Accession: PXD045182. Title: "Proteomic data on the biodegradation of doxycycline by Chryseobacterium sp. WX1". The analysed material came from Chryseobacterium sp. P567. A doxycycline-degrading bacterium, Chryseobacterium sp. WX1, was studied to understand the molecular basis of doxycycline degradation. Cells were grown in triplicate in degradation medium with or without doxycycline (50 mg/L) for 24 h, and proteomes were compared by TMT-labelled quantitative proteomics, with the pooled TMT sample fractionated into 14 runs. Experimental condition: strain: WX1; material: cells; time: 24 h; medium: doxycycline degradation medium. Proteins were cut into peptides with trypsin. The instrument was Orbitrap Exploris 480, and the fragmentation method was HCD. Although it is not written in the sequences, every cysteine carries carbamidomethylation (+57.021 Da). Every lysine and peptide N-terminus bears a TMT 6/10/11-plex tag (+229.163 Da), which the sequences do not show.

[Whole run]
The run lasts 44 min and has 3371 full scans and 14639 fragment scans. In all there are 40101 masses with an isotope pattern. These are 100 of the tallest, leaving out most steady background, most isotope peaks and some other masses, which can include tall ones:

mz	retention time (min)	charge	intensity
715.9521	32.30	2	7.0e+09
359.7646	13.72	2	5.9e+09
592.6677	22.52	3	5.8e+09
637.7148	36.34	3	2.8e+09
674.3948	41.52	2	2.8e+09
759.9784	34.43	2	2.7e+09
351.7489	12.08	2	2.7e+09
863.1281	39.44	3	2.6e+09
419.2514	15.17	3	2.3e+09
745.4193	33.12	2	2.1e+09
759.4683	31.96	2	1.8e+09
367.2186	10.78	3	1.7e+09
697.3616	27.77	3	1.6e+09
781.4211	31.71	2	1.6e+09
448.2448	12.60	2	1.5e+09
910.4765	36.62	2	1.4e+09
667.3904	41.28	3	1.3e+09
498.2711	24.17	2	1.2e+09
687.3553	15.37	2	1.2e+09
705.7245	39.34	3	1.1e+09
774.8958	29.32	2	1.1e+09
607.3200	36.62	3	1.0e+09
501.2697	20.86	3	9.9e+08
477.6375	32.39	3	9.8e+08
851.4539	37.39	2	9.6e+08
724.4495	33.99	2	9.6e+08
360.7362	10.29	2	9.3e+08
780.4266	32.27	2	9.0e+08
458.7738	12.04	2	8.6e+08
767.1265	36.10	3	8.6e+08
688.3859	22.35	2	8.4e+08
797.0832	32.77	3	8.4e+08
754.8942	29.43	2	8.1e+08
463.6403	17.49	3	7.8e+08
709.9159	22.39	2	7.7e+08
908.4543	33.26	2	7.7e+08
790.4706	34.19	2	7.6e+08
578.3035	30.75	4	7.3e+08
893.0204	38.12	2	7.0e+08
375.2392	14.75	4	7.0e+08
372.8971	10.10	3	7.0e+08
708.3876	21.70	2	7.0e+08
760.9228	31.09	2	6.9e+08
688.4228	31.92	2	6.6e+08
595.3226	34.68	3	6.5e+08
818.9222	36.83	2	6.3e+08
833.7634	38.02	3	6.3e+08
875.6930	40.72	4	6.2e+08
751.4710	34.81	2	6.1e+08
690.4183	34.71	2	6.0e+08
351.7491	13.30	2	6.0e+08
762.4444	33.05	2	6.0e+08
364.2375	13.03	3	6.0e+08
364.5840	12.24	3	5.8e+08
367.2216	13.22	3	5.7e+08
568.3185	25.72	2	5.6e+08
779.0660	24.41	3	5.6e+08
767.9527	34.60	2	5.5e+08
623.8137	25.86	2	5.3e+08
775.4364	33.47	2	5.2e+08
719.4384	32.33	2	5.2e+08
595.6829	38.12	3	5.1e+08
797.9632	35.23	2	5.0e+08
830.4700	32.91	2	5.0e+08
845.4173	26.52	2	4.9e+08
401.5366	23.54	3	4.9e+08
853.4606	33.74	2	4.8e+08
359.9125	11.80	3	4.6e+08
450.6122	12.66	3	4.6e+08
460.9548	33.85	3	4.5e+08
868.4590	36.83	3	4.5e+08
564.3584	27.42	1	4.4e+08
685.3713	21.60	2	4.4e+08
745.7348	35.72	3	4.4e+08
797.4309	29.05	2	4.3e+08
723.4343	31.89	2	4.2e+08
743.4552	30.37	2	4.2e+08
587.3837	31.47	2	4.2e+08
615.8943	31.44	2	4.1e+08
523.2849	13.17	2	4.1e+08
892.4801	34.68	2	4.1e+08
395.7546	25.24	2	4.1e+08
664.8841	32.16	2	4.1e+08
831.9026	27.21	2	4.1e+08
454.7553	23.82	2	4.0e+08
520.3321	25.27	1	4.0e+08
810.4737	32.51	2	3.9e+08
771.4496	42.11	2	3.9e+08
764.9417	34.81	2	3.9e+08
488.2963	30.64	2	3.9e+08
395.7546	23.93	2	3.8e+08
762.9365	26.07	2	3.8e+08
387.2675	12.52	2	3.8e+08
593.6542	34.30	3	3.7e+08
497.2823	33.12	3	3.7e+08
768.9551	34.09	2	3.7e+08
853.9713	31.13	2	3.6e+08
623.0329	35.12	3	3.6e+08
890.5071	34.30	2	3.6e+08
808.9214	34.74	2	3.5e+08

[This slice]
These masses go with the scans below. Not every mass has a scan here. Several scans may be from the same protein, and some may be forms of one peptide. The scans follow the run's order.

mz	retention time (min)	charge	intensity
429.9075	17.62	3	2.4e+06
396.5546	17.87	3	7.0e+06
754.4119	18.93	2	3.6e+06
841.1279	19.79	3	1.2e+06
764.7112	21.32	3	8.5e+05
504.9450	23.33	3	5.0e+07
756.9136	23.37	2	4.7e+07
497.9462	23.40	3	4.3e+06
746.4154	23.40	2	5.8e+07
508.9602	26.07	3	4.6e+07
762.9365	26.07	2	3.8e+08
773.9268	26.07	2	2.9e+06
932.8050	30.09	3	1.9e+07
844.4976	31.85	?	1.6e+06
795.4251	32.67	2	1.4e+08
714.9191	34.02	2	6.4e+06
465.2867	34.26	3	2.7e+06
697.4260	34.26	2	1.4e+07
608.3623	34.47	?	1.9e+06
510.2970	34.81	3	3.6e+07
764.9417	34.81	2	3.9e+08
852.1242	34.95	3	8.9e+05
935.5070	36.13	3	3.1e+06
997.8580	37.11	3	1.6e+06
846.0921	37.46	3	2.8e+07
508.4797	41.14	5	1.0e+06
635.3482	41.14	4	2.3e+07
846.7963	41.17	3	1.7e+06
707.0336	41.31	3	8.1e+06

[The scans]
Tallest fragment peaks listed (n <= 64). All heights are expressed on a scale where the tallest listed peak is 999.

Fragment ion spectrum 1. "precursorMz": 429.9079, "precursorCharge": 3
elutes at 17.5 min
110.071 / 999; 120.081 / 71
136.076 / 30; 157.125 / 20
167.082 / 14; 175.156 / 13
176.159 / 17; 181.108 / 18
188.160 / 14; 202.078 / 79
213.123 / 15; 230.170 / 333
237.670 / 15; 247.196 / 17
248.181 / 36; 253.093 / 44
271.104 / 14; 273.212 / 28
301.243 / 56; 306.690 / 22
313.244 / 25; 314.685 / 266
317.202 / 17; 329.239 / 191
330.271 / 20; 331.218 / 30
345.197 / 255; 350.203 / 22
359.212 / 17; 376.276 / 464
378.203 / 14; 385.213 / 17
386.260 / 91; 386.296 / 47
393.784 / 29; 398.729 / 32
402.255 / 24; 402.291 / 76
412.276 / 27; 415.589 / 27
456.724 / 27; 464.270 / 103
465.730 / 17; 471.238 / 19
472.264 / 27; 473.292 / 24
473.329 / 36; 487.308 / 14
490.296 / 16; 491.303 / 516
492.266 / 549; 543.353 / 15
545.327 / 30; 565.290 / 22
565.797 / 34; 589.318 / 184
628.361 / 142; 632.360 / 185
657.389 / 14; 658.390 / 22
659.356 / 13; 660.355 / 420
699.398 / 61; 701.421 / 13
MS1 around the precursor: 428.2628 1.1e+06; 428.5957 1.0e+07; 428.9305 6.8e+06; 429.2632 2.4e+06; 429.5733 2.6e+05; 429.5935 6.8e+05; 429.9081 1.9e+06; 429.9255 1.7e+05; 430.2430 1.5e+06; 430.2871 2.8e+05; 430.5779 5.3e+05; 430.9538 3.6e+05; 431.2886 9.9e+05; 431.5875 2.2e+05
ID: DFPAHDK
ID confidence: very high, 99%
Other possibilities: none in contention
From: Glycosyltransferase (EU348_01745, A0A411DHW8, Chryseobacterium indologenes)
Assigned peaks:
110.071 H immonium
120.081 F immonium
230.170 tag ion
253.093 internal HD
314.685 y3++
317.202 a1+
345.197 b1+
350.203 y4++
376.276 y1+
398.729 y5++
456.724 b6++
464.270 a2+
472.264 y6++
473.292 y2-H2O+
491.303 y2+
492.266 b2+
589.318 b3+
628.361 y3+
632.360 a4+
660.355 b4+
699.398 y4+

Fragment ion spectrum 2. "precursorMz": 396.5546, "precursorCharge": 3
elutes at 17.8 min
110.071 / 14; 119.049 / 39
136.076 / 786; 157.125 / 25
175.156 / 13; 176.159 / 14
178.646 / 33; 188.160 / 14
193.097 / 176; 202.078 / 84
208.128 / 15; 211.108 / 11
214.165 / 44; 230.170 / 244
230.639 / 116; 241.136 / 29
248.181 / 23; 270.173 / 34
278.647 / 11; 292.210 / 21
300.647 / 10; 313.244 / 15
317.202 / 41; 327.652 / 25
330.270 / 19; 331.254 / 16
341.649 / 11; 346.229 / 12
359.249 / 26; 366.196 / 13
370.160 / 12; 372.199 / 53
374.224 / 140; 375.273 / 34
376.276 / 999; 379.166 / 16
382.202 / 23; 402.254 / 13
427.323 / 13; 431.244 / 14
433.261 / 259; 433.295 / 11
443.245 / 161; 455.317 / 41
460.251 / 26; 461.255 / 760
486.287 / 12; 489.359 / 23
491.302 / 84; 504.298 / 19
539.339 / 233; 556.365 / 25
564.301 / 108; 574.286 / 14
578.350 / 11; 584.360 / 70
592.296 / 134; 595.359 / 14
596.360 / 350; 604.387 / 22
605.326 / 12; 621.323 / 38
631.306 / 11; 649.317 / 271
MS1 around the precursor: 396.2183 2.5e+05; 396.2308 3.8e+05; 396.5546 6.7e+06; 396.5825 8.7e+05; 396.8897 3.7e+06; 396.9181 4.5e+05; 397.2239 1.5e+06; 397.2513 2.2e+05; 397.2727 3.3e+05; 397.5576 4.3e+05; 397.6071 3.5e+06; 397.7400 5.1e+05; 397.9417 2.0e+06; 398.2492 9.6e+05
ID: SGSMGYK
ID confidence: high, 90%
Other possibilities: none in contention
From: Periplasmic chaperone PpiD (EU348_13335, A0A411DP82, Chryseobacterium indologenes)
Assigned peaks:
136.076 Y immonium
230.170 tag ion
270.173 y2++
317.202 b1+
346.229 a2+
359.249 y1-NH3+
374.224 b2+
376.276 y1+
433.261 a3+
443.245 b3-H2O+
461.255 b3+
539.339 y2+
564.301 a4+
574.286 b4-H2O+
578.350 y3-H2O+
592.296 b4+
596.360 y3+
621.323 a5+
631.306 b5-H2O+
649.317 b5+

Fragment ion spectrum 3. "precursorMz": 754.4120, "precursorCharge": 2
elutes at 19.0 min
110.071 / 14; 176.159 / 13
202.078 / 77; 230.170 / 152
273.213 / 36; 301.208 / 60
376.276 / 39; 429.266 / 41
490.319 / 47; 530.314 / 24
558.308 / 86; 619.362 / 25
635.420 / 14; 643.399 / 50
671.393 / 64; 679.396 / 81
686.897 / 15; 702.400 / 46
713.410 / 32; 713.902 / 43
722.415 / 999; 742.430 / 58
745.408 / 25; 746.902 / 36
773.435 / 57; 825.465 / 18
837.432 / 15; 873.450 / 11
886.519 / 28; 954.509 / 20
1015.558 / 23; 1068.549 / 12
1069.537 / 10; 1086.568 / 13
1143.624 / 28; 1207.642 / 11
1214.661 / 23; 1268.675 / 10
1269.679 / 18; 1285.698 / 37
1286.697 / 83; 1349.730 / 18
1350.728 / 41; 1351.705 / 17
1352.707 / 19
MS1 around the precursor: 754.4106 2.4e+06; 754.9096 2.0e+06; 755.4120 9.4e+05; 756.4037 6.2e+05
ID: AQEIAM(ox)ENK
ID confidence: very high, 99%
Other possibilities: none in contention
From: Acyl-CoA carboxylase subunit beta (EU348_13850, A0A411DPF5, Chryseobacterium indologenes)
Assigned peaks:
230.170 tag ion
273.213 a1+
301.208 b1+
376.276 y1+
429.266 b2+
490.319 y2+
530.314 a3+
558.308 b3+
619.362 y3+
643.399 a4+
671.393 b4+
702.400 y4-CH4SO+
722.415 p-CH4SO++
742.430 b5+
745.408 p-H2O++
773.435 y5-CH4SO+
825.465 b6-CH4SO+
837.432 y5+
886.519 y6-CH4SO+
954.509 b7-CH4SO+
1015.558 y7-CH4SO+
1068.549 b8-CH4SO+
1143.624 y8-CH4SO+

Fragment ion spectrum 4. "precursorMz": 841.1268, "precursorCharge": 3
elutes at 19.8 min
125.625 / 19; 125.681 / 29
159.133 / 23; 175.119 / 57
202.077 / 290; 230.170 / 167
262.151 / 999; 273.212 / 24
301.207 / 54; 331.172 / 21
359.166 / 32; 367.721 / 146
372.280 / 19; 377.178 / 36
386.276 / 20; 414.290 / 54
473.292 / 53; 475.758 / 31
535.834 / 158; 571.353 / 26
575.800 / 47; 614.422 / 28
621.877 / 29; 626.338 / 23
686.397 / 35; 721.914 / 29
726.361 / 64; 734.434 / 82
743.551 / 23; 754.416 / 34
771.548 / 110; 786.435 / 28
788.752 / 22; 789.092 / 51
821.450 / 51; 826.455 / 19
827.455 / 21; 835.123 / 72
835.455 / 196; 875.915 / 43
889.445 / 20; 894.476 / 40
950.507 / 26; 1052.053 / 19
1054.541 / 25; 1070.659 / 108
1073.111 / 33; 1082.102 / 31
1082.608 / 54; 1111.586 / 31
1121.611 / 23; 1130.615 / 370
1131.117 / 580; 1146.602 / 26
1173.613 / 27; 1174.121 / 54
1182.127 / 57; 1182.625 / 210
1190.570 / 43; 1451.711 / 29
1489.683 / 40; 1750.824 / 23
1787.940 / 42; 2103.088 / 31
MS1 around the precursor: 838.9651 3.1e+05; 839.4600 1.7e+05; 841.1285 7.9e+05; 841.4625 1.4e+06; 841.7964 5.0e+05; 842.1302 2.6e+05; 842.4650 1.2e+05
ID: AIKPSDATEAETDKN(deam)SR
ID confidence: very high, 99%
Other possibilities: none in contention
From: Periplasmic chaperone PpiD (EU348_13335, A0A411DP82, Chryseobacterium indologenes)
Assigned peaks:
175.119 y1+
230.170 tag ion
262.151 y2+
273.212 a1+
301.207 b1+
359.166 y3-H2O+
367.721 y4++
377.178 y3+
386.276 b3++
414.290 b2+
473.292 internal DK
475.758 y6++
535.834 b6++
571.353 b7++
575.800 y8++
621.877 b8++
686.397 b9++
721.914 b10++
726.361 y11++
734.434 y4+
743.551 a3+
771.548 b3+
786.435 b11++
835.123 p-H2O+++
835.455 p-NH3+++
875.915 y14++
894.476 b13++
950.507 y6+
1054.541 y15++
1070.659 b6+
1073.111 b14++
1121.611 b15-H2O++
1130.615 b15++
1131.117 b15++ isotope
1174.121 b16++
1451.711 y11+
1750.824 y14+
1787.940 b13+

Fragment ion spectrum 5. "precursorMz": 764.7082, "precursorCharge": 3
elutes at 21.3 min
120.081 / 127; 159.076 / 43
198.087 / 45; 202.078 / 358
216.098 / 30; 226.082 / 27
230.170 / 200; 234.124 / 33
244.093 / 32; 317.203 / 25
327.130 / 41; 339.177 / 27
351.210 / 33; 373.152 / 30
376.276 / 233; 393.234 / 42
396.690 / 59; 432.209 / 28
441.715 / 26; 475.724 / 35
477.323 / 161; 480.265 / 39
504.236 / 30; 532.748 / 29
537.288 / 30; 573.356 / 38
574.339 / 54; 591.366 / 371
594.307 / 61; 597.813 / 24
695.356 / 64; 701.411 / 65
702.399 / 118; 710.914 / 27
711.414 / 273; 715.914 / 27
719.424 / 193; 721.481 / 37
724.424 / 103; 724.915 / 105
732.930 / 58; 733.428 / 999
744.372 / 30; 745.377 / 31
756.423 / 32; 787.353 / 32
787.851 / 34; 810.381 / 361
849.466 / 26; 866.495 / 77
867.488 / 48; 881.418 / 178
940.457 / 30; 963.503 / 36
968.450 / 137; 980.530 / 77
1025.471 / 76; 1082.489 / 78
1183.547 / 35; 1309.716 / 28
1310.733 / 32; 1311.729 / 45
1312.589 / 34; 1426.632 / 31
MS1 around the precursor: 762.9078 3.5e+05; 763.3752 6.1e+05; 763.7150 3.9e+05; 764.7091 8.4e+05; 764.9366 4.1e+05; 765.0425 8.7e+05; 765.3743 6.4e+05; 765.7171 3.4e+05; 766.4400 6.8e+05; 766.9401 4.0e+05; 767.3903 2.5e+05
ID: YSGGTDASGGTENFQNTK
ID confidence: very high, 99%
Other possibilities: none in contention
From: Periplasmic chaperone PpiD (EU348_13335, A0A411DP82, Chryseobacterium indologenes)
Assigned peaks:
120.081 F immonium
159.076 internal GT
198.087 internal NT-H2O
216.098 internal NT
226.082 internal EN-H2O
230.170 tag ion
244.093 internal EN
351.210 y4-H2O++
376.276 y1+
393.234 b1+
477.323 y2+
480.265 b2+
537.288 b3+
573.356 y3-H2O+
574.339 y3-NH3+
591.366 y3+
594.307 b4+
695.356 b5+
701.411 y4-H2O+
702.399 y4-NH3+
719.424 y4+
810.381 b6+
849.466 y5-NH3+
866.495 y5+
881.418 b7+
940.457 a8+
963.503 y6-NH3+
968.450 b8+
980.530 y6+
1025.471 b9+
1082.489 b10+
1183.547 b11+
1312.589 b12+
1426.632 b13+

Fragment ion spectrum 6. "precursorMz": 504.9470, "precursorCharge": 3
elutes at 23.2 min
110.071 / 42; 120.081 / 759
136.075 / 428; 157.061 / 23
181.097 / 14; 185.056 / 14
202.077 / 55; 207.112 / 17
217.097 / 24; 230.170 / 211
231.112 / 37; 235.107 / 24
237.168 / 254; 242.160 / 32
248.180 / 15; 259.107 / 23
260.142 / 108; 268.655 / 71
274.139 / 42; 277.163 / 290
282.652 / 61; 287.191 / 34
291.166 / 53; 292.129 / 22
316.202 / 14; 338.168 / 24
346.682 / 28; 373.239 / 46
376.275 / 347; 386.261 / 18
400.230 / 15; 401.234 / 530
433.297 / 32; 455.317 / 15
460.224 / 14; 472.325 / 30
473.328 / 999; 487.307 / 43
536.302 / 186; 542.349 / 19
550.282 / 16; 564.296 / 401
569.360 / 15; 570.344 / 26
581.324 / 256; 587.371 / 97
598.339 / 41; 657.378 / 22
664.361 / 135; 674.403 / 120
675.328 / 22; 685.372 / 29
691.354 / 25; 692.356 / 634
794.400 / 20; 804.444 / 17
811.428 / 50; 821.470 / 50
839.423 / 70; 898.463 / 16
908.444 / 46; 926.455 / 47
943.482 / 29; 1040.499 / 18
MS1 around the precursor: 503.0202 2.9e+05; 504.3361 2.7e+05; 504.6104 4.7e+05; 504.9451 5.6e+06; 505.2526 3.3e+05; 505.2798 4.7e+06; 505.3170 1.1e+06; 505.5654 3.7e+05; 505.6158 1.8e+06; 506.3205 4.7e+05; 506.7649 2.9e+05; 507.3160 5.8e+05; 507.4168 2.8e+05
ID: GNYQFSNPK
ID confidence: very high, 99%
Other possibilities: none in contention
From: Periplasmic chaperone PpiD (EU348_13335, A0A411DP82, Chryseobacterium indologenes)
Assigned peaks:
120.081 F immonium
136.075 Y immonium
207.112 internal FS-CO
217.097 internal FS-H2O
230.170 tag ion
235.107 internal FS
237.168 y2++
287.191 b1+
292.129 internal YQ
373.239 a2+
376.275 y1+
401.234 b2+
455.317 y2-H2O+
473.328 y2+
536.302 a3+
564.296 b3+
569.360 y3-H2O+
570.344 y3-NH3+
587.371 y3+
657.378 y4-NH3+
664.361 a4+
674.403 y4+
675.328 b4-NH3+
692.356 b4+
804.444 y5-NH3+
811.428 a5+
821.470 y5+
839.423 b5+
898.463 a6+
908.444 b6-H2O+
926.455 b6+
1040.499 b7+

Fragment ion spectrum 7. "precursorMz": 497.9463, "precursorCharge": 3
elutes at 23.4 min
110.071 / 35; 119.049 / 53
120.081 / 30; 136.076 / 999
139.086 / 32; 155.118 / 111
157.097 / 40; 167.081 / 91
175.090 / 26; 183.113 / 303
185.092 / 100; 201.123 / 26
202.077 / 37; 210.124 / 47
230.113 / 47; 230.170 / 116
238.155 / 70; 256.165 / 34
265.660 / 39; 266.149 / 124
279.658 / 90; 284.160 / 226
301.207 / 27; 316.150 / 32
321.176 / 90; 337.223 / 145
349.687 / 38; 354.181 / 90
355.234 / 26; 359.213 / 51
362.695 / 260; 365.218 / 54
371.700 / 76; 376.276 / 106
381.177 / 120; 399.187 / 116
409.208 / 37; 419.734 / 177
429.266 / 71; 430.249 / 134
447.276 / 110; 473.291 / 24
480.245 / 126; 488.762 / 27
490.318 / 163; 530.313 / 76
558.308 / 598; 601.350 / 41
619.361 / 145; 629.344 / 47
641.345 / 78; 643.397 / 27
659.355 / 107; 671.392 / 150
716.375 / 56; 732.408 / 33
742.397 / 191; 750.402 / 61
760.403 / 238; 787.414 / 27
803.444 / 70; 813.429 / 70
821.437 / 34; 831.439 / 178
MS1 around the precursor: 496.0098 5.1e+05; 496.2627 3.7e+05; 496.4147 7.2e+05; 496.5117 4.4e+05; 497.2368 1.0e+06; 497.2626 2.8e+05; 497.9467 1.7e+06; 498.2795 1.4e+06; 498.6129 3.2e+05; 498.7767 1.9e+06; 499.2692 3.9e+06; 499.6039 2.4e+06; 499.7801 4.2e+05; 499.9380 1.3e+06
Relative to scan 3, the neutral mass is about 15.99 Da lighter. Recurring here: scan 3's b1+, b2+, b3+, b4+, y1+, y2+ and y3+. Moved by the same mass: that scan's y5+ to 821.437.
ID: AQEIAMENK
ID confidence: very high, 99%
Other possibilities: none in contention
From: Acyl-CoA carboxylase subunit beta (EU348_13850, A0A411DPF5, Chryseobacterium indologenes)
Assigned peaks:
230.170 tag ion
301.207 b1+
376.276 y1+
429.266 b2+
473.291 y2-NH3+
490.318 y2+
530.313 a3+
558.308 b3+
601.350 y3-H2O+
619.361 y3+
643.397 a4+
671.392 b4+
750.402 y4+
821.437 y5+

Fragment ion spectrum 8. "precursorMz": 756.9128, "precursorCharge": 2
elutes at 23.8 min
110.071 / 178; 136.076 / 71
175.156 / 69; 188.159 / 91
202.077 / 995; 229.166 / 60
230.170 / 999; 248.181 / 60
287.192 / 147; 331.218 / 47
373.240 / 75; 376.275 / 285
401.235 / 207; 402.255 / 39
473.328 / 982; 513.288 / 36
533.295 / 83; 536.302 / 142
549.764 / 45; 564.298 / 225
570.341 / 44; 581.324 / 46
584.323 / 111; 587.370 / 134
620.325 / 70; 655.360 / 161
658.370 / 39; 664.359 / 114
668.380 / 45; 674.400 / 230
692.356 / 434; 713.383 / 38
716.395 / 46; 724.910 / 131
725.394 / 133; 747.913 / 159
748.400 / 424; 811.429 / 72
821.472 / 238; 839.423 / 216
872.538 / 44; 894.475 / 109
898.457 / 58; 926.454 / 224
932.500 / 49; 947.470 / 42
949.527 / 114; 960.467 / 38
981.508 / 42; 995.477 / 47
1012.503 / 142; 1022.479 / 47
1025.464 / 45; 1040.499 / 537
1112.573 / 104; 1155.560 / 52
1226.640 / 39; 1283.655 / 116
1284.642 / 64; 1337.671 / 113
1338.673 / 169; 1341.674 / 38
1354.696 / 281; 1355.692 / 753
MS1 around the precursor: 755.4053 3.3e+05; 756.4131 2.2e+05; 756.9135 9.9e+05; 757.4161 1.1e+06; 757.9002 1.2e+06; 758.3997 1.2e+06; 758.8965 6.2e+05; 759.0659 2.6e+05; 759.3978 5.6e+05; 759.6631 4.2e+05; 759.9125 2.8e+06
The same neutral mass as scan 6, in a different charge state. Shared peaks include that scan's b5+, b6+, b7+, y1+, y2+, y3+, y4+ and y5+.
ID: GNYQFSNPK
ID confidence: very high, 99%
Other possibilities: none in contention
From: Periplasmic chaperone PpiD (EU348_13335, A0A411DP82, Chryseobacterium indologenes)
Assigned peaks:
136.076 Y immonium
230.170 tag ion
287.192 b1+
373.240 a2+
376.275 y1+
401.235 b2+
473.328 y2+
536.302 a3+
564.298 b3+
570.341 y3-NH3+
587.370 y3+
664.359 a4+
674.400 y4+
692.356 b4+
747.913 p-H2O++
748.400 p-NH3++
811.429 a5+
821.472 y5+
839.423 b5+
898.457 a6+
926.454 b6+
932.500 y6-NH3+
949.527 y6+
1012.503 a7+
1022.479 b7-H2O+
1040.499 b7+
1226.640 y8+

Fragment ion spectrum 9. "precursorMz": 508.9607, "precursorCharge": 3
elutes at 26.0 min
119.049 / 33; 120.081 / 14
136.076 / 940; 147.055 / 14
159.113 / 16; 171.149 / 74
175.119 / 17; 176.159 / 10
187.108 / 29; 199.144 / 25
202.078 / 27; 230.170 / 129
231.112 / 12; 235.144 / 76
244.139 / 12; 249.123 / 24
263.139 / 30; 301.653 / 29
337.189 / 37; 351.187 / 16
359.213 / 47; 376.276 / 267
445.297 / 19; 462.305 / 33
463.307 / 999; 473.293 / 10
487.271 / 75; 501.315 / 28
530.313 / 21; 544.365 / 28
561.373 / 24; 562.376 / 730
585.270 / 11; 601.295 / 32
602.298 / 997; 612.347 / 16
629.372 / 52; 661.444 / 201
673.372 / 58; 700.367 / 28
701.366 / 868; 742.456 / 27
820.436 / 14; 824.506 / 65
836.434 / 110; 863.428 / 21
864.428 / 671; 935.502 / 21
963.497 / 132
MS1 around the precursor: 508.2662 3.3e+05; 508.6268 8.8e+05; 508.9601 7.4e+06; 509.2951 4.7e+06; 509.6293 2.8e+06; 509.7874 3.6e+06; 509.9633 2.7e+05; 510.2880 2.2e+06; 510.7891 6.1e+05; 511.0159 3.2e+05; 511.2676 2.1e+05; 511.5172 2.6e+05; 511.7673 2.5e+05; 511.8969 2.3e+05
ID: EQDVYVVSK
ID confidence: very high, 99%
Other possibilities: none in contention
From: Periplasmic chaperone PpiD (EU348_13335, A0A411DP82, Chryseobacterium indologenes)
Assigned peaks:
136.076 Y immonium
159.113 internal VS-CO
171.149 internal VV-CO
187.108 internal VS
199.144 internal VV
230.170 tag ion
235.144 internal VY-CO
263.139 internal VY
359.213 b1+
376.276 y1+
445.297 y2-H2O+
463.307 y2+
487.271 b2+
544.365 y3-H2O+
562.376 y3+
585.270 b3-NH3+
602.298 b3+
661.444 y4+
673.372 a4+
701.366 b4+
824.506 y5+
836.434 a5+
864.428 b5+
935.502 a6+
963.497 b6+

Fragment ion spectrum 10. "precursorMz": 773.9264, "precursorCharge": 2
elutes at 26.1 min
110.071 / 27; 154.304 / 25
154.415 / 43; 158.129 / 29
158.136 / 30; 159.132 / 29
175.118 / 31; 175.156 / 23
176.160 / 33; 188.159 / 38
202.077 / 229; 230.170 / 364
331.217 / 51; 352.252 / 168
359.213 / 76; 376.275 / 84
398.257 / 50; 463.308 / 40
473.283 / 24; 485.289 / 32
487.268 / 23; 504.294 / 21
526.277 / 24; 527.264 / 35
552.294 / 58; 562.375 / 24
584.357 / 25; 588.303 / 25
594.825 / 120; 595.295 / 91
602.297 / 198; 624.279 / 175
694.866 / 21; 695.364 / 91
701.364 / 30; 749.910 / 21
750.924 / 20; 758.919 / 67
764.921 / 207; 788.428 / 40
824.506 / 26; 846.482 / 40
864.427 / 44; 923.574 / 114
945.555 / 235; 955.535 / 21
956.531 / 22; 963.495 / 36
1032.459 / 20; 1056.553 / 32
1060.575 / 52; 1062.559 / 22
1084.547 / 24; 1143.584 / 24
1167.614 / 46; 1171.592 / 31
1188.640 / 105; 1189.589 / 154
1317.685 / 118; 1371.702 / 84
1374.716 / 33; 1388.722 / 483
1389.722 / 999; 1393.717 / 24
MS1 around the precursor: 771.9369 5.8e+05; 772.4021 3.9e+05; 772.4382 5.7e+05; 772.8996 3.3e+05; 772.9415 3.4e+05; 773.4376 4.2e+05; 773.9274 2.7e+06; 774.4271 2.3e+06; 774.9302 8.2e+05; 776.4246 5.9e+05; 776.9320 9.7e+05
ID: no peptide assigned

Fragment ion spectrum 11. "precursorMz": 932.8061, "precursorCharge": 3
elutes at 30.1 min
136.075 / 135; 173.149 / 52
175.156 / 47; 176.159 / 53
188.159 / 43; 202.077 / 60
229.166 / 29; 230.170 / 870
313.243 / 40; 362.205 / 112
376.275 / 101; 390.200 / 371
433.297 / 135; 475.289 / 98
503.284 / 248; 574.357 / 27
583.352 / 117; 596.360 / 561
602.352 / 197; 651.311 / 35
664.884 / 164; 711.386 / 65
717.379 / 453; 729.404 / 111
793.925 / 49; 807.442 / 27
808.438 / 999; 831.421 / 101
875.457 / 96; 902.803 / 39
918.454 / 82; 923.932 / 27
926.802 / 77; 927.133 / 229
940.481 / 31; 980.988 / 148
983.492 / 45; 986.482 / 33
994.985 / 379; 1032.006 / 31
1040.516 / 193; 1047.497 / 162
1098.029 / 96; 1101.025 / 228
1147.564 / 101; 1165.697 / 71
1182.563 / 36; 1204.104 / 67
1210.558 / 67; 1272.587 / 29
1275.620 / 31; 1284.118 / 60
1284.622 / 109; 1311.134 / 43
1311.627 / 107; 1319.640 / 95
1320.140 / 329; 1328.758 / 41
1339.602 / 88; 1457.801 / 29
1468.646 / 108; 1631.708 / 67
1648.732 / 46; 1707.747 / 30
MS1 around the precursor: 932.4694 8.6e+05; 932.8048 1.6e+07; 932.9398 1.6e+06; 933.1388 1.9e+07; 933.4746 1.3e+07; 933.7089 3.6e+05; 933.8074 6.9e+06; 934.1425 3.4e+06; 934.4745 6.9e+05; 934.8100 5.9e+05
ID: CIVDNSEYEEYKPDYGK
ID confidence: low, 50%
Other possibilities: CLVDNSEYEEYKPDYGK (low, 50%)
From: Acyl-CoA carboxylase subunit beta (EU348_13850, A0A411DPF5, Chryseobacterium indologenes)
Assigned peaks for the leading candidate:
136.075 Y immonium
230.170 tag ion
362.205 a1+
376.275 y1+
390.200 b1+
433.297 y2+
475.289 a2+
503.284 b2+
574.357 a3+
583.352 y6++
596.360 y3+
602.352 b3+
664.884 y7++
711.386 y4+
717.379 b4+
729.404 y8++
793.925 y9++
808.438 y5+
831.421 b5+
875.457 y10++
918.454 b6+
926.802 p-H2O+++
927.133 p-NH3+++
983.492 y12++
994.985 b12++
1032.006 y13-NH3++
1040.516 y13++
1047.497 b7+
1098.029 y14++
1101.025 b14++
1147.564 y15++
1165.697 y6+
1182.563 b15++
1204.104 y16++
1210.558 b8+
1328.758 y7+
1339.602 b9+
1457.801 y8+
1468.646 b10+
1631.708 b11+

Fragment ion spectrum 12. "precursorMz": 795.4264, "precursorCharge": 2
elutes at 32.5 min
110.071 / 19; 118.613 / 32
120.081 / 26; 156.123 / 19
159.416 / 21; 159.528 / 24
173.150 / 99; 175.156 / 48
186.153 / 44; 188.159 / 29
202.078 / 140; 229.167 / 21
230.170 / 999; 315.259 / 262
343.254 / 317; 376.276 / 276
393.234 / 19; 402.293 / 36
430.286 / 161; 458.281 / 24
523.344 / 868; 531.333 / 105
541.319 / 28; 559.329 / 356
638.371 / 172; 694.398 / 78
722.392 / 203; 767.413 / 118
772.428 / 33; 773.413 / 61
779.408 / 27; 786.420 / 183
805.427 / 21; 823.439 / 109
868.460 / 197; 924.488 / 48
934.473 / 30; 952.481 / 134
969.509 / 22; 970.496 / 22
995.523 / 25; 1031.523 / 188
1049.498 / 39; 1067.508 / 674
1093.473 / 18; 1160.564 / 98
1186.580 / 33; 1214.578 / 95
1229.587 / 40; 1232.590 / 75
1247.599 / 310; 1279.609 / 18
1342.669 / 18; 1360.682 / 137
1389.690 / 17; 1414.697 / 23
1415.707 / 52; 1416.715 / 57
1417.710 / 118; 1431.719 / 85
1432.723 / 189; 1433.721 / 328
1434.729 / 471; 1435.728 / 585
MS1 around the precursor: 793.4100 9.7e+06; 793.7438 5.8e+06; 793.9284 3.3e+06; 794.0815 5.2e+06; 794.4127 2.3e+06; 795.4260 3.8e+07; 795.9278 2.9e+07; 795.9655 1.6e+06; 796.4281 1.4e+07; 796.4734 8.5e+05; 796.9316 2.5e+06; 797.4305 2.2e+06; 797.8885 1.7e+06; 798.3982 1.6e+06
ID: LSEYTEDFK
ID confidence: very high, 99%
Other possibilities: none in contention
From: Iron-containing alcohol dehydrogenase (EU348_09480, A0A411DM07, Chryseobacterium indologenes)
Assigned peaks:
120.081 F immonium
230.170 tag ion
315.259 a1+
343.254 b1+
376.276 y1+
402.293 a2+
430.286 b2+
523.344 y2+
531.333 a3+
541.319 b3-H2O+
559.329 b3+
638.371 y3+
694.398 a4+
722.392 b4+
767.413 y4+
786.420 p-H2O++
805.427 b5-H2O+
823.439 b5+
868.460 y5+
924.488 a6+
934.473 b6-H2O+
952.481 b6+
1031.523 y6+
1049.498 b7-H2O+
1067.508 b7+
1160.564 y7+
1186.580 a8+
1214.578 b8+
1229.587 y8-H2O+
1247.599 y8+

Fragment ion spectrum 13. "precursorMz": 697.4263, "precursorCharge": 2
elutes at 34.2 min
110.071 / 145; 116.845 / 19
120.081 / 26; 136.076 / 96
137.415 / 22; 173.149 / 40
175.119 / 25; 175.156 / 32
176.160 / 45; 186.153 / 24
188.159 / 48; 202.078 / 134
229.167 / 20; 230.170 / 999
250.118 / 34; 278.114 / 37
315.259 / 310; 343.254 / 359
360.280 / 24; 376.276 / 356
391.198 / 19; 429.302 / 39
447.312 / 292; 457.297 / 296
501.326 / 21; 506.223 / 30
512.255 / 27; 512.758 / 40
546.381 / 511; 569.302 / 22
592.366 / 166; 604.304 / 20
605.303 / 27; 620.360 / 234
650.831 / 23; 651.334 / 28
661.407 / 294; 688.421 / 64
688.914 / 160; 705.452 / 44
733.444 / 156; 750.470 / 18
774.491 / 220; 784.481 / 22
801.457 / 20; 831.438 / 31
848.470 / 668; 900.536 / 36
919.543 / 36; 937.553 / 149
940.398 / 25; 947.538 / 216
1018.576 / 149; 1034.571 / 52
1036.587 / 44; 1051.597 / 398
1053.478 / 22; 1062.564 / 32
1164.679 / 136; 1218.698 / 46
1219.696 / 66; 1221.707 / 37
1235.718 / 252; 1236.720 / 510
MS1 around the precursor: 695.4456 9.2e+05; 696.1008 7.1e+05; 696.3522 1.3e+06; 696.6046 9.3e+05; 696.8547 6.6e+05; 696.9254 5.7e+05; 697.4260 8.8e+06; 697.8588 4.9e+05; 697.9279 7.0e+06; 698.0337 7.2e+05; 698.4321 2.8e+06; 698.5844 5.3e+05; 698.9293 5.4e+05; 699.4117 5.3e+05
ID: INYLDVAK
ID confidence: very high, 99%
Other possibilities: none in contention
From: WYL domain-containing protein (EU348_18040, A0A411DRH4, Chryseobacterium indologenes)
Assigned peaks:
136.076 Y immonium
230.170 tag ion
250.118 internal NY-CO
278.114 internal NY
315.259 a1+
343.254 b1+
376.276 y1+
391.198 internal NYL
429.302 a2+
447.312 y2+
457.297 b2+
506.223 internal NYLD
546.381 y3+
592.366 a3+
620.360 b3+
661.407 y4+
688.421 p-H2O++
688.914 p-NH3++
705.452 a4+
733.444 b4+
774.491 y5+
831.438 b5-NH3+
848.470 b5+
919.543 y6-H2O+
937.553 y6+
947.538 b6+
1018.576 b7+
1034.571 y7-NH3+
1051.597 y7+

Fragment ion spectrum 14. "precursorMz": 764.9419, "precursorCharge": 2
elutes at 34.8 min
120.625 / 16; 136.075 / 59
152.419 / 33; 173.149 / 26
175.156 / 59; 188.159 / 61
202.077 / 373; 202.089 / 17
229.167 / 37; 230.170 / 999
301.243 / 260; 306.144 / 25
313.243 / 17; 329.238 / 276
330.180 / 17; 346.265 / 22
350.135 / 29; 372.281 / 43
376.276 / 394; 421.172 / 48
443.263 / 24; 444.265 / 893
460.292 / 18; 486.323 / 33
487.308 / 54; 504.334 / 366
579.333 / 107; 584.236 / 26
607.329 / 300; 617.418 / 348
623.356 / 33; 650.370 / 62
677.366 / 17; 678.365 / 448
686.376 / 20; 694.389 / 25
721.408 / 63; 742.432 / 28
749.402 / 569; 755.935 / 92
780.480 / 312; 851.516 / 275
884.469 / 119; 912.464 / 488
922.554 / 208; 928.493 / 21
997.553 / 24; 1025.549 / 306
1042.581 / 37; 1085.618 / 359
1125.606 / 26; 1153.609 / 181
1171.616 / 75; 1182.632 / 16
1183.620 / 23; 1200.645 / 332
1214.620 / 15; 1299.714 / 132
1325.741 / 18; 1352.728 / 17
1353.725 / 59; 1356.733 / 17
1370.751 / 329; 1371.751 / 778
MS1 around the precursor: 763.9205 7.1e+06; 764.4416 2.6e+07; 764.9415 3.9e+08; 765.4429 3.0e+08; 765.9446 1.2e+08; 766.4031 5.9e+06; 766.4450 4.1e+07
ID: VDYAAYLQK
ID confidence: very high, 99%
Other possibilities: none in contention
From: Periplasmic chaperone PpiD (EU348_13335, A0A411DP82, Chryseobacterium indologenes)
Assigned peaks:
136.075 Y immonium
230.170 tag ion
301.243 a1+
306.144 internal YAA
329.238 b1+
350.135 internal DYA
376.276 y1+
421.172 internal DYAA
444.265 b2+
486.323 y2-H2O+
487.308 y2-NH3+
504.334 y2+
579.333 a3+
607.329 b3+
617.418 y3+
650.370 a4+
678.365 b4+
721.408 a5+
749.402 b5+
755.935 p-H2O++
780.480 y4+
851.516 y5+
884.469 a6+
912.464 b6+
922.554 y6+
997.553 a7+
1025.549 b7+
1085.618 y7+
1125.606 a8+
1153.609 b8+
1182.632 y8-H2O+
1183.620 y8-NH3+
1200.645 y8+

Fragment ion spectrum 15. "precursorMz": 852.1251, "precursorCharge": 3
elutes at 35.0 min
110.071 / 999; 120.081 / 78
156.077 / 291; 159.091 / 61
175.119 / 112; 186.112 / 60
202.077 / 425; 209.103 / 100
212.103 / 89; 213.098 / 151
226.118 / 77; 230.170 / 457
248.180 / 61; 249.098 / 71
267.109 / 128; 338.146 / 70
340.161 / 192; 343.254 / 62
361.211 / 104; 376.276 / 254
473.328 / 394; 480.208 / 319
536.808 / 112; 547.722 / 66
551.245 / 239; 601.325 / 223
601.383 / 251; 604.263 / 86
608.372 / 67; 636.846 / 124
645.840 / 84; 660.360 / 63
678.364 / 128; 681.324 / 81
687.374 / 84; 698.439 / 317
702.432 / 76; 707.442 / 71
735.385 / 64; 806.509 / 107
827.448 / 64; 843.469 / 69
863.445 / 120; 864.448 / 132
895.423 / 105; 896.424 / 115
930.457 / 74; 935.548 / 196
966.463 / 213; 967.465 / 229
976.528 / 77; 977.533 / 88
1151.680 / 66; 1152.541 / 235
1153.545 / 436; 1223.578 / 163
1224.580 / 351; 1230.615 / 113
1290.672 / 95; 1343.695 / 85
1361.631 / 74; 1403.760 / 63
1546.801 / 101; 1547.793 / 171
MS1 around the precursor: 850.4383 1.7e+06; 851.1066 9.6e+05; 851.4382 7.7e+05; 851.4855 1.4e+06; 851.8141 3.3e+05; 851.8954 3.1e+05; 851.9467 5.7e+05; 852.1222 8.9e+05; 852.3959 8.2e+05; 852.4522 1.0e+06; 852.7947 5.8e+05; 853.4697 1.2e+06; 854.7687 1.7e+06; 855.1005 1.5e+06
ID: LHQVVEHEATPSILGM(ox)IAAVGH
ID confidence: very high, 98%
Other possibilities: none in contention
From: Large ribosomal subunit protein uL30 (rpmD, A0A1Z3W866, Chryseobacterium indologenes)
Assigned peaks:
110.071 H immonium
156.077 y1+
213.098 y2+
230.170 tag ion
338.146 internal HEA
343.254 b1+
536.808 b7++
601.325 b8++
608.372 b3+
636.846 b9++
678.364 b10-H2O++
687.374 b10++
707.442 b4+
806.509 b5+
827.448 b13-NH3++
935.548 b6+

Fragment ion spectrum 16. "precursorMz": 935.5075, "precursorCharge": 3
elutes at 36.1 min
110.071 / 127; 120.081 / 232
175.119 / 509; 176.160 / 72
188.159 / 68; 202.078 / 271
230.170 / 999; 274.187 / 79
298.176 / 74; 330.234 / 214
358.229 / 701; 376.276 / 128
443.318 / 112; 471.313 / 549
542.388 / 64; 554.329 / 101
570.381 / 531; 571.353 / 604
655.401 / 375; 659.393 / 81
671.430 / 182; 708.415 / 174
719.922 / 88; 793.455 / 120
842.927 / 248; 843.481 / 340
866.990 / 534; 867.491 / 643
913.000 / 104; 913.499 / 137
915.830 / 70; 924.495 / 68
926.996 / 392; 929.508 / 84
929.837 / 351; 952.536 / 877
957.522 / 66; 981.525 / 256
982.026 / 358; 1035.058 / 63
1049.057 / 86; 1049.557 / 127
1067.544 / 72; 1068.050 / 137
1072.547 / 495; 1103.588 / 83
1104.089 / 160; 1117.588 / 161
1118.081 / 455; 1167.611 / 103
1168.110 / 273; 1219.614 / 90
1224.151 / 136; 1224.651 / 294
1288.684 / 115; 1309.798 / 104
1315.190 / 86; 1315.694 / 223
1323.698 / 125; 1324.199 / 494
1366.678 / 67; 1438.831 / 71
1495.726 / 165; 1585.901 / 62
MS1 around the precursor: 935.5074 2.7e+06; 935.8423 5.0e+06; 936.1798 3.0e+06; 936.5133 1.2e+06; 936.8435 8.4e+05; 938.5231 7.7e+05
ID: QLVTGDNDFFEKPFHPSIVR
ID confidence: very high, 99%
Other possibilities: none in contention
From: Cysteine--tRNA ligase (cysS, A0A411DND7, Chryseobacterium indologenes)
Assigned peaks:
110.071 H immonium
120.081 F immonium
175.119 y1+
230.170 tag ion
274.187 y2+
298.176 internal PSI
330.234 a1+
358.229 b1+
443.318 a2+
471.313 b2+
542.388 a3+
554.329 y5-NH3+
570.381 b3+
571.353 y5+
655.401 y9++
671.430 b4+
708.415 y6+
719.922 y10++
793.455 y11++
843.481 b6+
866.990 y12++
867.491 y12++ isotope
926.996 b12++
929.508 p-H2O+++
929.837 p-NH3+++
952.536 y8+
957.522 b7+
981.525 y14++
982.026 y14++ isotope
1049.057 b14++
1049.557 b14++ isotope
1067.544 y16++
1068.050 y16++ isotope
1072.547 b8+
1117.588 b15++
1118.081 y17++
1167.611 y18++
1168.110 y18++ isotope
1219.614 b9+
1224.151 y19++
1224.651 y19++ isotope
1309.798 y9+
1315.694 b19++
1366.678 b10+
1438.831 y10+
1495.726 b11+
1585.901 y11+

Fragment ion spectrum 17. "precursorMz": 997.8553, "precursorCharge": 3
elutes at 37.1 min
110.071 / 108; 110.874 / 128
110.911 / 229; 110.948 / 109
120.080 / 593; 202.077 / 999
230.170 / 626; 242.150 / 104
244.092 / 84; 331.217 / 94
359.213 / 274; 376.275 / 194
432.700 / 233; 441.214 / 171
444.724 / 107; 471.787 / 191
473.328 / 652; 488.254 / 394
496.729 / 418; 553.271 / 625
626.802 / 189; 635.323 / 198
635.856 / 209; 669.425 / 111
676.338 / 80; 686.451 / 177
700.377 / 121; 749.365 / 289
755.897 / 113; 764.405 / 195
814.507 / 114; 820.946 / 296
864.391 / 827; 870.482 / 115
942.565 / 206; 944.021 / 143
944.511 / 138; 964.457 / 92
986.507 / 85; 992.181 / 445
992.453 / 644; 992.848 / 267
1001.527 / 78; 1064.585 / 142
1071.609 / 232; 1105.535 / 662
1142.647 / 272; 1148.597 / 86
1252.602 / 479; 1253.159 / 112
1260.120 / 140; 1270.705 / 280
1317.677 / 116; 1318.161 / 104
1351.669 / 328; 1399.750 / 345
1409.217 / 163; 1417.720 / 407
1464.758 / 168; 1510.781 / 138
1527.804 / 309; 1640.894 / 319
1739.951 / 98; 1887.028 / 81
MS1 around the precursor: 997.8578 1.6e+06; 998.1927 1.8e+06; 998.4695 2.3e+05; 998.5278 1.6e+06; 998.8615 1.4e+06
ID: EEFNDQLFVLQQ(deam)QAEQQGRPK
ID confidence: very high, 98%
Other possibilities: none in contention
From: Periplasmic chaperone PpiD (EU348_13335, A0A411DP82, Chryseobacterium indologenes)
Assigned peaks:
120.080 F immonium
230.170 tag ion
242.150 internal QL
244.092 internal DQ
331.217 a1+
359.213 b1+
376.275 y1+
471.787 y6++
473.328 y2+
488.254 b2+
635.323 b3+
635.856 y9++
669.425 y4-NH3+
686.451 y4+
700.377 y10++
749.365 b4+
755.897 y11-NH3++
764.405 y11++
814.507 y5+
820.946 y12++
864.391 b5+
870.482 y13++
942.565 y6+
944.021 y14++
964.457 a6+
992.181 p-NH3+++
992.453 b6+
1064.585 y16++
1071.609 y7+
1105.535 b7+
1142.647 y8+
1252.602 b8+
1260.120 b19++
1270.705 y9+
1351.669 b9+
1399.750 y10+
1464.758 b10+
1510.781 y11-NH3+
1527.804 y11+
1640.894 y12+
1739.951 y13+
1887.028 y14+

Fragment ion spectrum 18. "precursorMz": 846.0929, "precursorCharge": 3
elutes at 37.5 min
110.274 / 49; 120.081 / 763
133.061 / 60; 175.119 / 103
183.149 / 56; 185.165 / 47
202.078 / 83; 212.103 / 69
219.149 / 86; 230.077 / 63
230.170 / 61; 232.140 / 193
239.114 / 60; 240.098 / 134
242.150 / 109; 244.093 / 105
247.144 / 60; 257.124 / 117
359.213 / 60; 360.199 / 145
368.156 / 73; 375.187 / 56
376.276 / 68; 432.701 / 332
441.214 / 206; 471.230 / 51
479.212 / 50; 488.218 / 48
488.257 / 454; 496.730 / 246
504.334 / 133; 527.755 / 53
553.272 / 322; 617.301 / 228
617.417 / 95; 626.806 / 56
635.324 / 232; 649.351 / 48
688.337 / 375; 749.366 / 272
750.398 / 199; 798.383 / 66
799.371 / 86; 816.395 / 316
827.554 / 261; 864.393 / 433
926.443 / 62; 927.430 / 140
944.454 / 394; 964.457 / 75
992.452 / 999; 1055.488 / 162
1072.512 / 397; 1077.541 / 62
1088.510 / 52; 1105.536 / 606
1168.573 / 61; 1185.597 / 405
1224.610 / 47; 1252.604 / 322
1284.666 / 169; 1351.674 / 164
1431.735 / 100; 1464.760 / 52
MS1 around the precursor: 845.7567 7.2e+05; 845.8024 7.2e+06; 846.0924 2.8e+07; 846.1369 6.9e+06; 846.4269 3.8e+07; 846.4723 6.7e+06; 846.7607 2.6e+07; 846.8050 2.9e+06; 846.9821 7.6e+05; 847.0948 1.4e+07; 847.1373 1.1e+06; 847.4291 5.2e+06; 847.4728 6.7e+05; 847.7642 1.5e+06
Against scan 17, this peptide measures about 455.29 Da lighter. Shared peaks include that scan's b3+, b4+, b5+, b6+, b7+, b8+, b9+ and b10+. Shifted by that mass: scan 17's y10+ to 944.454 (y8+ here), y11+ to 1072.512 (y9+ here), y12+ to 1185.597 (y10+ here), y13+ to 1284.666 (y11+ here), y14+ to 1431.735 (y12+ here).
ID: EEFNDQLFVLQQQAEQQGR
ID confidence: very high, 99%
Other possibilities: none in contention
From: Periplasmic chaperone PpiD (EU348_13335, A0A411DP82, Chryseobacterium indologenes)
Assigned peaks:
120.081 F immonium
175.119 y1+
219.149 internal FV-CO
230.077 internal ND
230.170 tag ion
232.140 y2+
242.150 internal QL
244.093 internal DQ
247.144 internal FV
257.124 internal QQ
359.213 b1+
360.199 y3+
471.230 y4-NH3+
488.257 b2+
527.755 y9-H2O++
617.301 y5+
635.324 b3+
688.337 y6+
749.366 b4+
798.383 y7-H2O+
799.371 y7-NH3+
816.395 y7+
864.393 b5+
926.443 y8-H2O+
927.430 y8-NH3+
944.454 y8+
964.457 a6+
992.452 b6+
1055.488 y9-NH3+
1072.512 y9+
1077.541 a7+
1088.510 b7-NH3+
1105.536 b7+
1168.573 y10-NH3+
1185.597 y10+
1224.610 a8+
1252.604 b8+
1284.666 y11+
1351.674 b9+
1431.735 y12+
1464.760 b10+

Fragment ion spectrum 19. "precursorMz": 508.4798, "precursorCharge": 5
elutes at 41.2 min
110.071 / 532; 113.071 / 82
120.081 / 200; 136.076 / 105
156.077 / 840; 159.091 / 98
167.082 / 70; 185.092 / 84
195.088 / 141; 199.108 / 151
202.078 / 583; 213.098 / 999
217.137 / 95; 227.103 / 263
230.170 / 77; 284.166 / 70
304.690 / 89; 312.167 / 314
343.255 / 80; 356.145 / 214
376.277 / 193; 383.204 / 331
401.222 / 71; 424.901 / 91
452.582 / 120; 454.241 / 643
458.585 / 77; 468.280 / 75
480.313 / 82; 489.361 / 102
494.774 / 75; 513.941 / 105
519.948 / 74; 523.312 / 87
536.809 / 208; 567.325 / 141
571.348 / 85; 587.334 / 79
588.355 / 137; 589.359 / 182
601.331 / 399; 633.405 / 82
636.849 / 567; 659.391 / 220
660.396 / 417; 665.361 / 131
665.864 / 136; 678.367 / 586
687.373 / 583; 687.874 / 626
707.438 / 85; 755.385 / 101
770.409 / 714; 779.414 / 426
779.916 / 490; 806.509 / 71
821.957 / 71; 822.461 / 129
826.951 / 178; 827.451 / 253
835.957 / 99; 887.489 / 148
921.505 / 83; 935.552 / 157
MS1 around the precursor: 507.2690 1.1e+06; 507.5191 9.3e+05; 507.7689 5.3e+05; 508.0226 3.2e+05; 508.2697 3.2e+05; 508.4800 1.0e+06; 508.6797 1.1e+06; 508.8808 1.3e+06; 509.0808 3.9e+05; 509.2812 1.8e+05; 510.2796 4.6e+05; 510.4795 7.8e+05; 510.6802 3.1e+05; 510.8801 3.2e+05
Against scan 15, the neutral mass is about 15.99 Da lighter. The peaks in common include scan 15's b5+, b6+, b7++, b8++, b9++, b10++, y1+ and y2+.
ID: LHQVVEHEATPSILGMIAAVGH
ID confidence: very high, 99%
Other possibilities: none in contention
From: Large ribosomal subunit protein uL30 (rpmD, A0A1Z3W866, Chryseobacterium indologenes)
Assigned peaks:
110.071 H immonium
156.077 y1+
167.082 internal PS-H2O
185.092 internal PS
195.088 y2-H2O+
199.108 internal TP
213.098 y2+
230.170 tag ion
284.166 y6++
304.690 b3++
312.167 y3+
343.255 b1+
383.204 y4+
401.222 b8+++
424.901 b9+++
454.241 y5+
458.585 b10+++
468.280 b6++
480.313 b2+
519.948 b12+++
536.809 b7++
567.325 y6+
601.331 b8++
636.849 b9++
678.367 b10-H2O++
687.373 b10++
687.874 b10++ isotope
707.438 b4+
755.385 y8+
770.409 b12-H2O++
779.414 b12++
779.916 b12++ isotope
806.509 b5+
826.951 b13-H2O++
827.451 b13-NH3++
835.957 b13++
935.552 b6+

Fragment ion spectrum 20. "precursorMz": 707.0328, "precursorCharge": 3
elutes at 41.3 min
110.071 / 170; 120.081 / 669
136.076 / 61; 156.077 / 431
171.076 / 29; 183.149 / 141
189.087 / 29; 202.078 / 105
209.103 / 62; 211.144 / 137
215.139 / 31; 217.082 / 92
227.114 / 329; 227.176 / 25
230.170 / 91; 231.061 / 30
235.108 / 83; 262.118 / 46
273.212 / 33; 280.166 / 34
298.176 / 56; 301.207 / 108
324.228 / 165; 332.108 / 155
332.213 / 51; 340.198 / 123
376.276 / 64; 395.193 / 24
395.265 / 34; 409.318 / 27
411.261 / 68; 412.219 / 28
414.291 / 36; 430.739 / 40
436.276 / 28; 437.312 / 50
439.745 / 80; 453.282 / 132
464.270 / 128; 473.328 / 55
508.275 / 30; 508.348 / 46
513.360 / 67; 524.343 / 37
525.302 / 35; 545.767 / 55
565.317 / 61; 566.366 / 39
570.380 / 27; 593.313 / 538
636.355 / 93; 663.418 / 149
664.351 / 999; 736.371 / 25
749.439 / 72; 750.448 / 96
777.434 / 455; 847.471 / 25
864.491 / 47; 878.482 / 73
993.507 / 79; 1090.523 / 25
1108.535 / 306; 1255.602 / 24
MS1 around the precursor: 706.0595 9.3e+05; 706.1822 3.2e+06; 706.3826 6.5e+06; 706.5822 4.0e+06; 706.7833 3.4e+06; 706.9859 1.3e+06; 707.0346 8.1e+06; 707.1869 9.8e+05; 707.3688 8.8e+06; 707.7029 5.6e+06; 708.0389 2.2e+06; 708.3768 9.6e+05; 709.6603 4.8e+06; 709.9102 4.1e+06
ID: AYEALTDDFNSPILIAH
ID confidence: very high, 99%
Other possibilities: none in contention
From: Cysteine--tRNA ligase (cysS, A0A411DND7, Chryseobacterium indologenes)
Assigned peaks:
110.071 H immonium
120.081 F immonium
136.076 Y immonium
156.077 y1+
183.149 internal PI-CO
189.087 internal TD-CO
209.103 y2-H2O+
211.144 internal PI
215.139 internal LT
217.082 internal TD
227.114 y2+
227.176 internal IL
230.170 tag ion
231.061 internal DD
262.118 internal FN
273.212 a1+
280.166 internal SPI-H2O
298.176 internal SPI
301.207 b1+
324.228 internal PIL
332.108 internal TDD
332.213 y6++
340.198 y3+
411.261 internal SPIL
412.219 internal NSPI
436.276 a2+
437.312 internal PILI
453.282 y4+
464.270 b2+
508.348 internal PILIA
565.317 a3+
566.366 y5+
593.313 b3+
636.355 a4+
663.418 y6+
664.351 b4+
749.439 a5+
750.448 y7+
777.434 b5+
847.471 y8-NH3+
864.491 y8+
878.482 b6+
993.507 b7+
1090.523 b8-H2O+
1108.535 b8+
1255.602 b9+

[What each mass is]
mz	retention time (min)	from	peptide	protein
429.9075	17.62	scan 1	DFPAHDK	Glycosyltransferase (A0A411DHW8)
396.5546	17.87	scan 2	SGSMGYK	Periplasmic chaperone PpiD (A0A411DP82)
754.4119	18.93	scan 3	AQEIAM(ox)ENK	Acyl-CoA carboxylase subunit beta (A0A411DPF5)
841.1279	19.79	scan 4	AIKPSDATEAETDKN(deam)SR	Periplasmic chaperone PpiD (A0A411DP82)
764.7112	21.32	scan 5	YSGGTDASGGTENFQNTK	Periplasmic chaperone PpiD (A0A411DP82)
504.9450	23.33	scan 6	GNYQFSNPK	Periplasmic chaperone PpiD (A0A411DP82)
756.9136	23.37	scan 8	GNYQFSNPK	Periplasmic chaperone PpiD (A0A411DP82)
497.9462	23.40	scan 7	AQEIAMENK	Acyl-CoA carboxylase subunit beta (A0A411DPF5)
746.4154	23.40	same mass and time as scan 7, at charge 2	AQEIAMENK	Acyl-CoA carboxylase subunit beta (A0A411DPF5)
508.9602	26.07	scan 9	EQDVYVVSK	Periplasmic chaperone PpiD (A0A411DP82)
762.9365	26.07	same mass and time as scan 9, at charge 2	EQDVYVVSK	Periplasmic chaperone PpiD (A0A411DP82)
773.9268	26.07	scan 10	unassigned	-
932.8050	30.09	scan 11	CIVDNSEYEEYKPDYGK (I or L uncertain)	Acyl-CoA carboxylase subunit beta (A0A411DPF5)
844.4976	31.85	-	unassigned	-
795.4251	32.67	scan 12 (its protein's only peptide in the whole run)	LSEYTEDFK	Iron-containing alcohol dehydrogenase (A0A411DM07) (rests on one peptide)
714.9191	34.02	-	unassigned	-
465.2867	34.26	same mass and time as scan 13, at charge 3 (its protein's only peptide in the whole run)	INYLDVAK	WYL domain-containing protein (A0A411DRH4) (rests on one peptide)
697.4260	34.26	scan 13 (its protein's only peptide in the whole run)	INYLDVAK	WYL domain-containing protein (A0A411DRH4) (rests on one peptide)
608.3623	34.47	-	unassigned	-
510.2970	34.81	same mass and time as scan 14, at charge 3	VDYAAYLQK	Periplasmic chaperone PpiD (A0A411DP82)
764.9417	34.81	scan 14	VDYAAYLQK	Periplasmic chaperone PpiD (A0A411DP82)
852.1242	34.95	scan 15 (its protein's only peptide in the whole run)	LHQVVEHEATPSILGM(ox)IAAVGH	rpmD (rests on one peptide)
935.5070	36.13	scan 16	QLVTGDNDFFEKPFHPSIVR	cysS
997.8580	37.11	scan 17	EEFNDQLFVLQQ(deam)QAEQQGRPK	Periplasmic chaperone PpiD (A0A411DP82)
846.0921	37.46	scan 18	EEFNDQLFVLQQQAEQQGR	Periplasmic chaperone PpiD (A0A411DP82)
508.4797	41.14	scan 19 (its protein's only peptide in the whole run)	LHQVVEHEATPSILGMIAAVGH	rpmD (rests on one peptide)
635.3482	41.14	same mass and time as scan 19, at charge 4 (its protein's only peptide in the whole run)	LHQVVEHEATPSILGMIAAVGH	rpmD (rests on one peptide)
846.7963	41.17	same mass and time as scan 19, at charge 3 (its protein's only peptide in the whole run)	LHQVVEHEATPSILGMIAAVGH	rpmD (rests on one peptide)
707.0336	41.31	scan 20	AYEALTDDFNSPILIAH	cysS

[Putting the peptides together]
- Scans 2, 4, 5, 6, 8, 9, 14, 17 and 18: 8 peptides of Periplasmic chaperone PpiD (EU348_13335, A0A411DP82, Chryseobacterium indologenes). These scans cover residues 54-74, 202-210, 264-281, 327-335, 451-457, 464-480 and 501-509 of its 717 residues.
- Scans 3, 7 and 11: 2 peptides of Acyl-CoA carboxylase subunit beta (EU348_13850, A0A411DPF5, Chryseobacterium indologenes). These scans cover residues 120-128 and 301-317 of its 542 residues.
- Scans 16 and 20: 2 peptides of Cysteine--tRNA ligase (cysS, A0A411DND7, Chryseobacterium indologenes). These scans cover residues 295-314 and 372-388 of its 488 residues.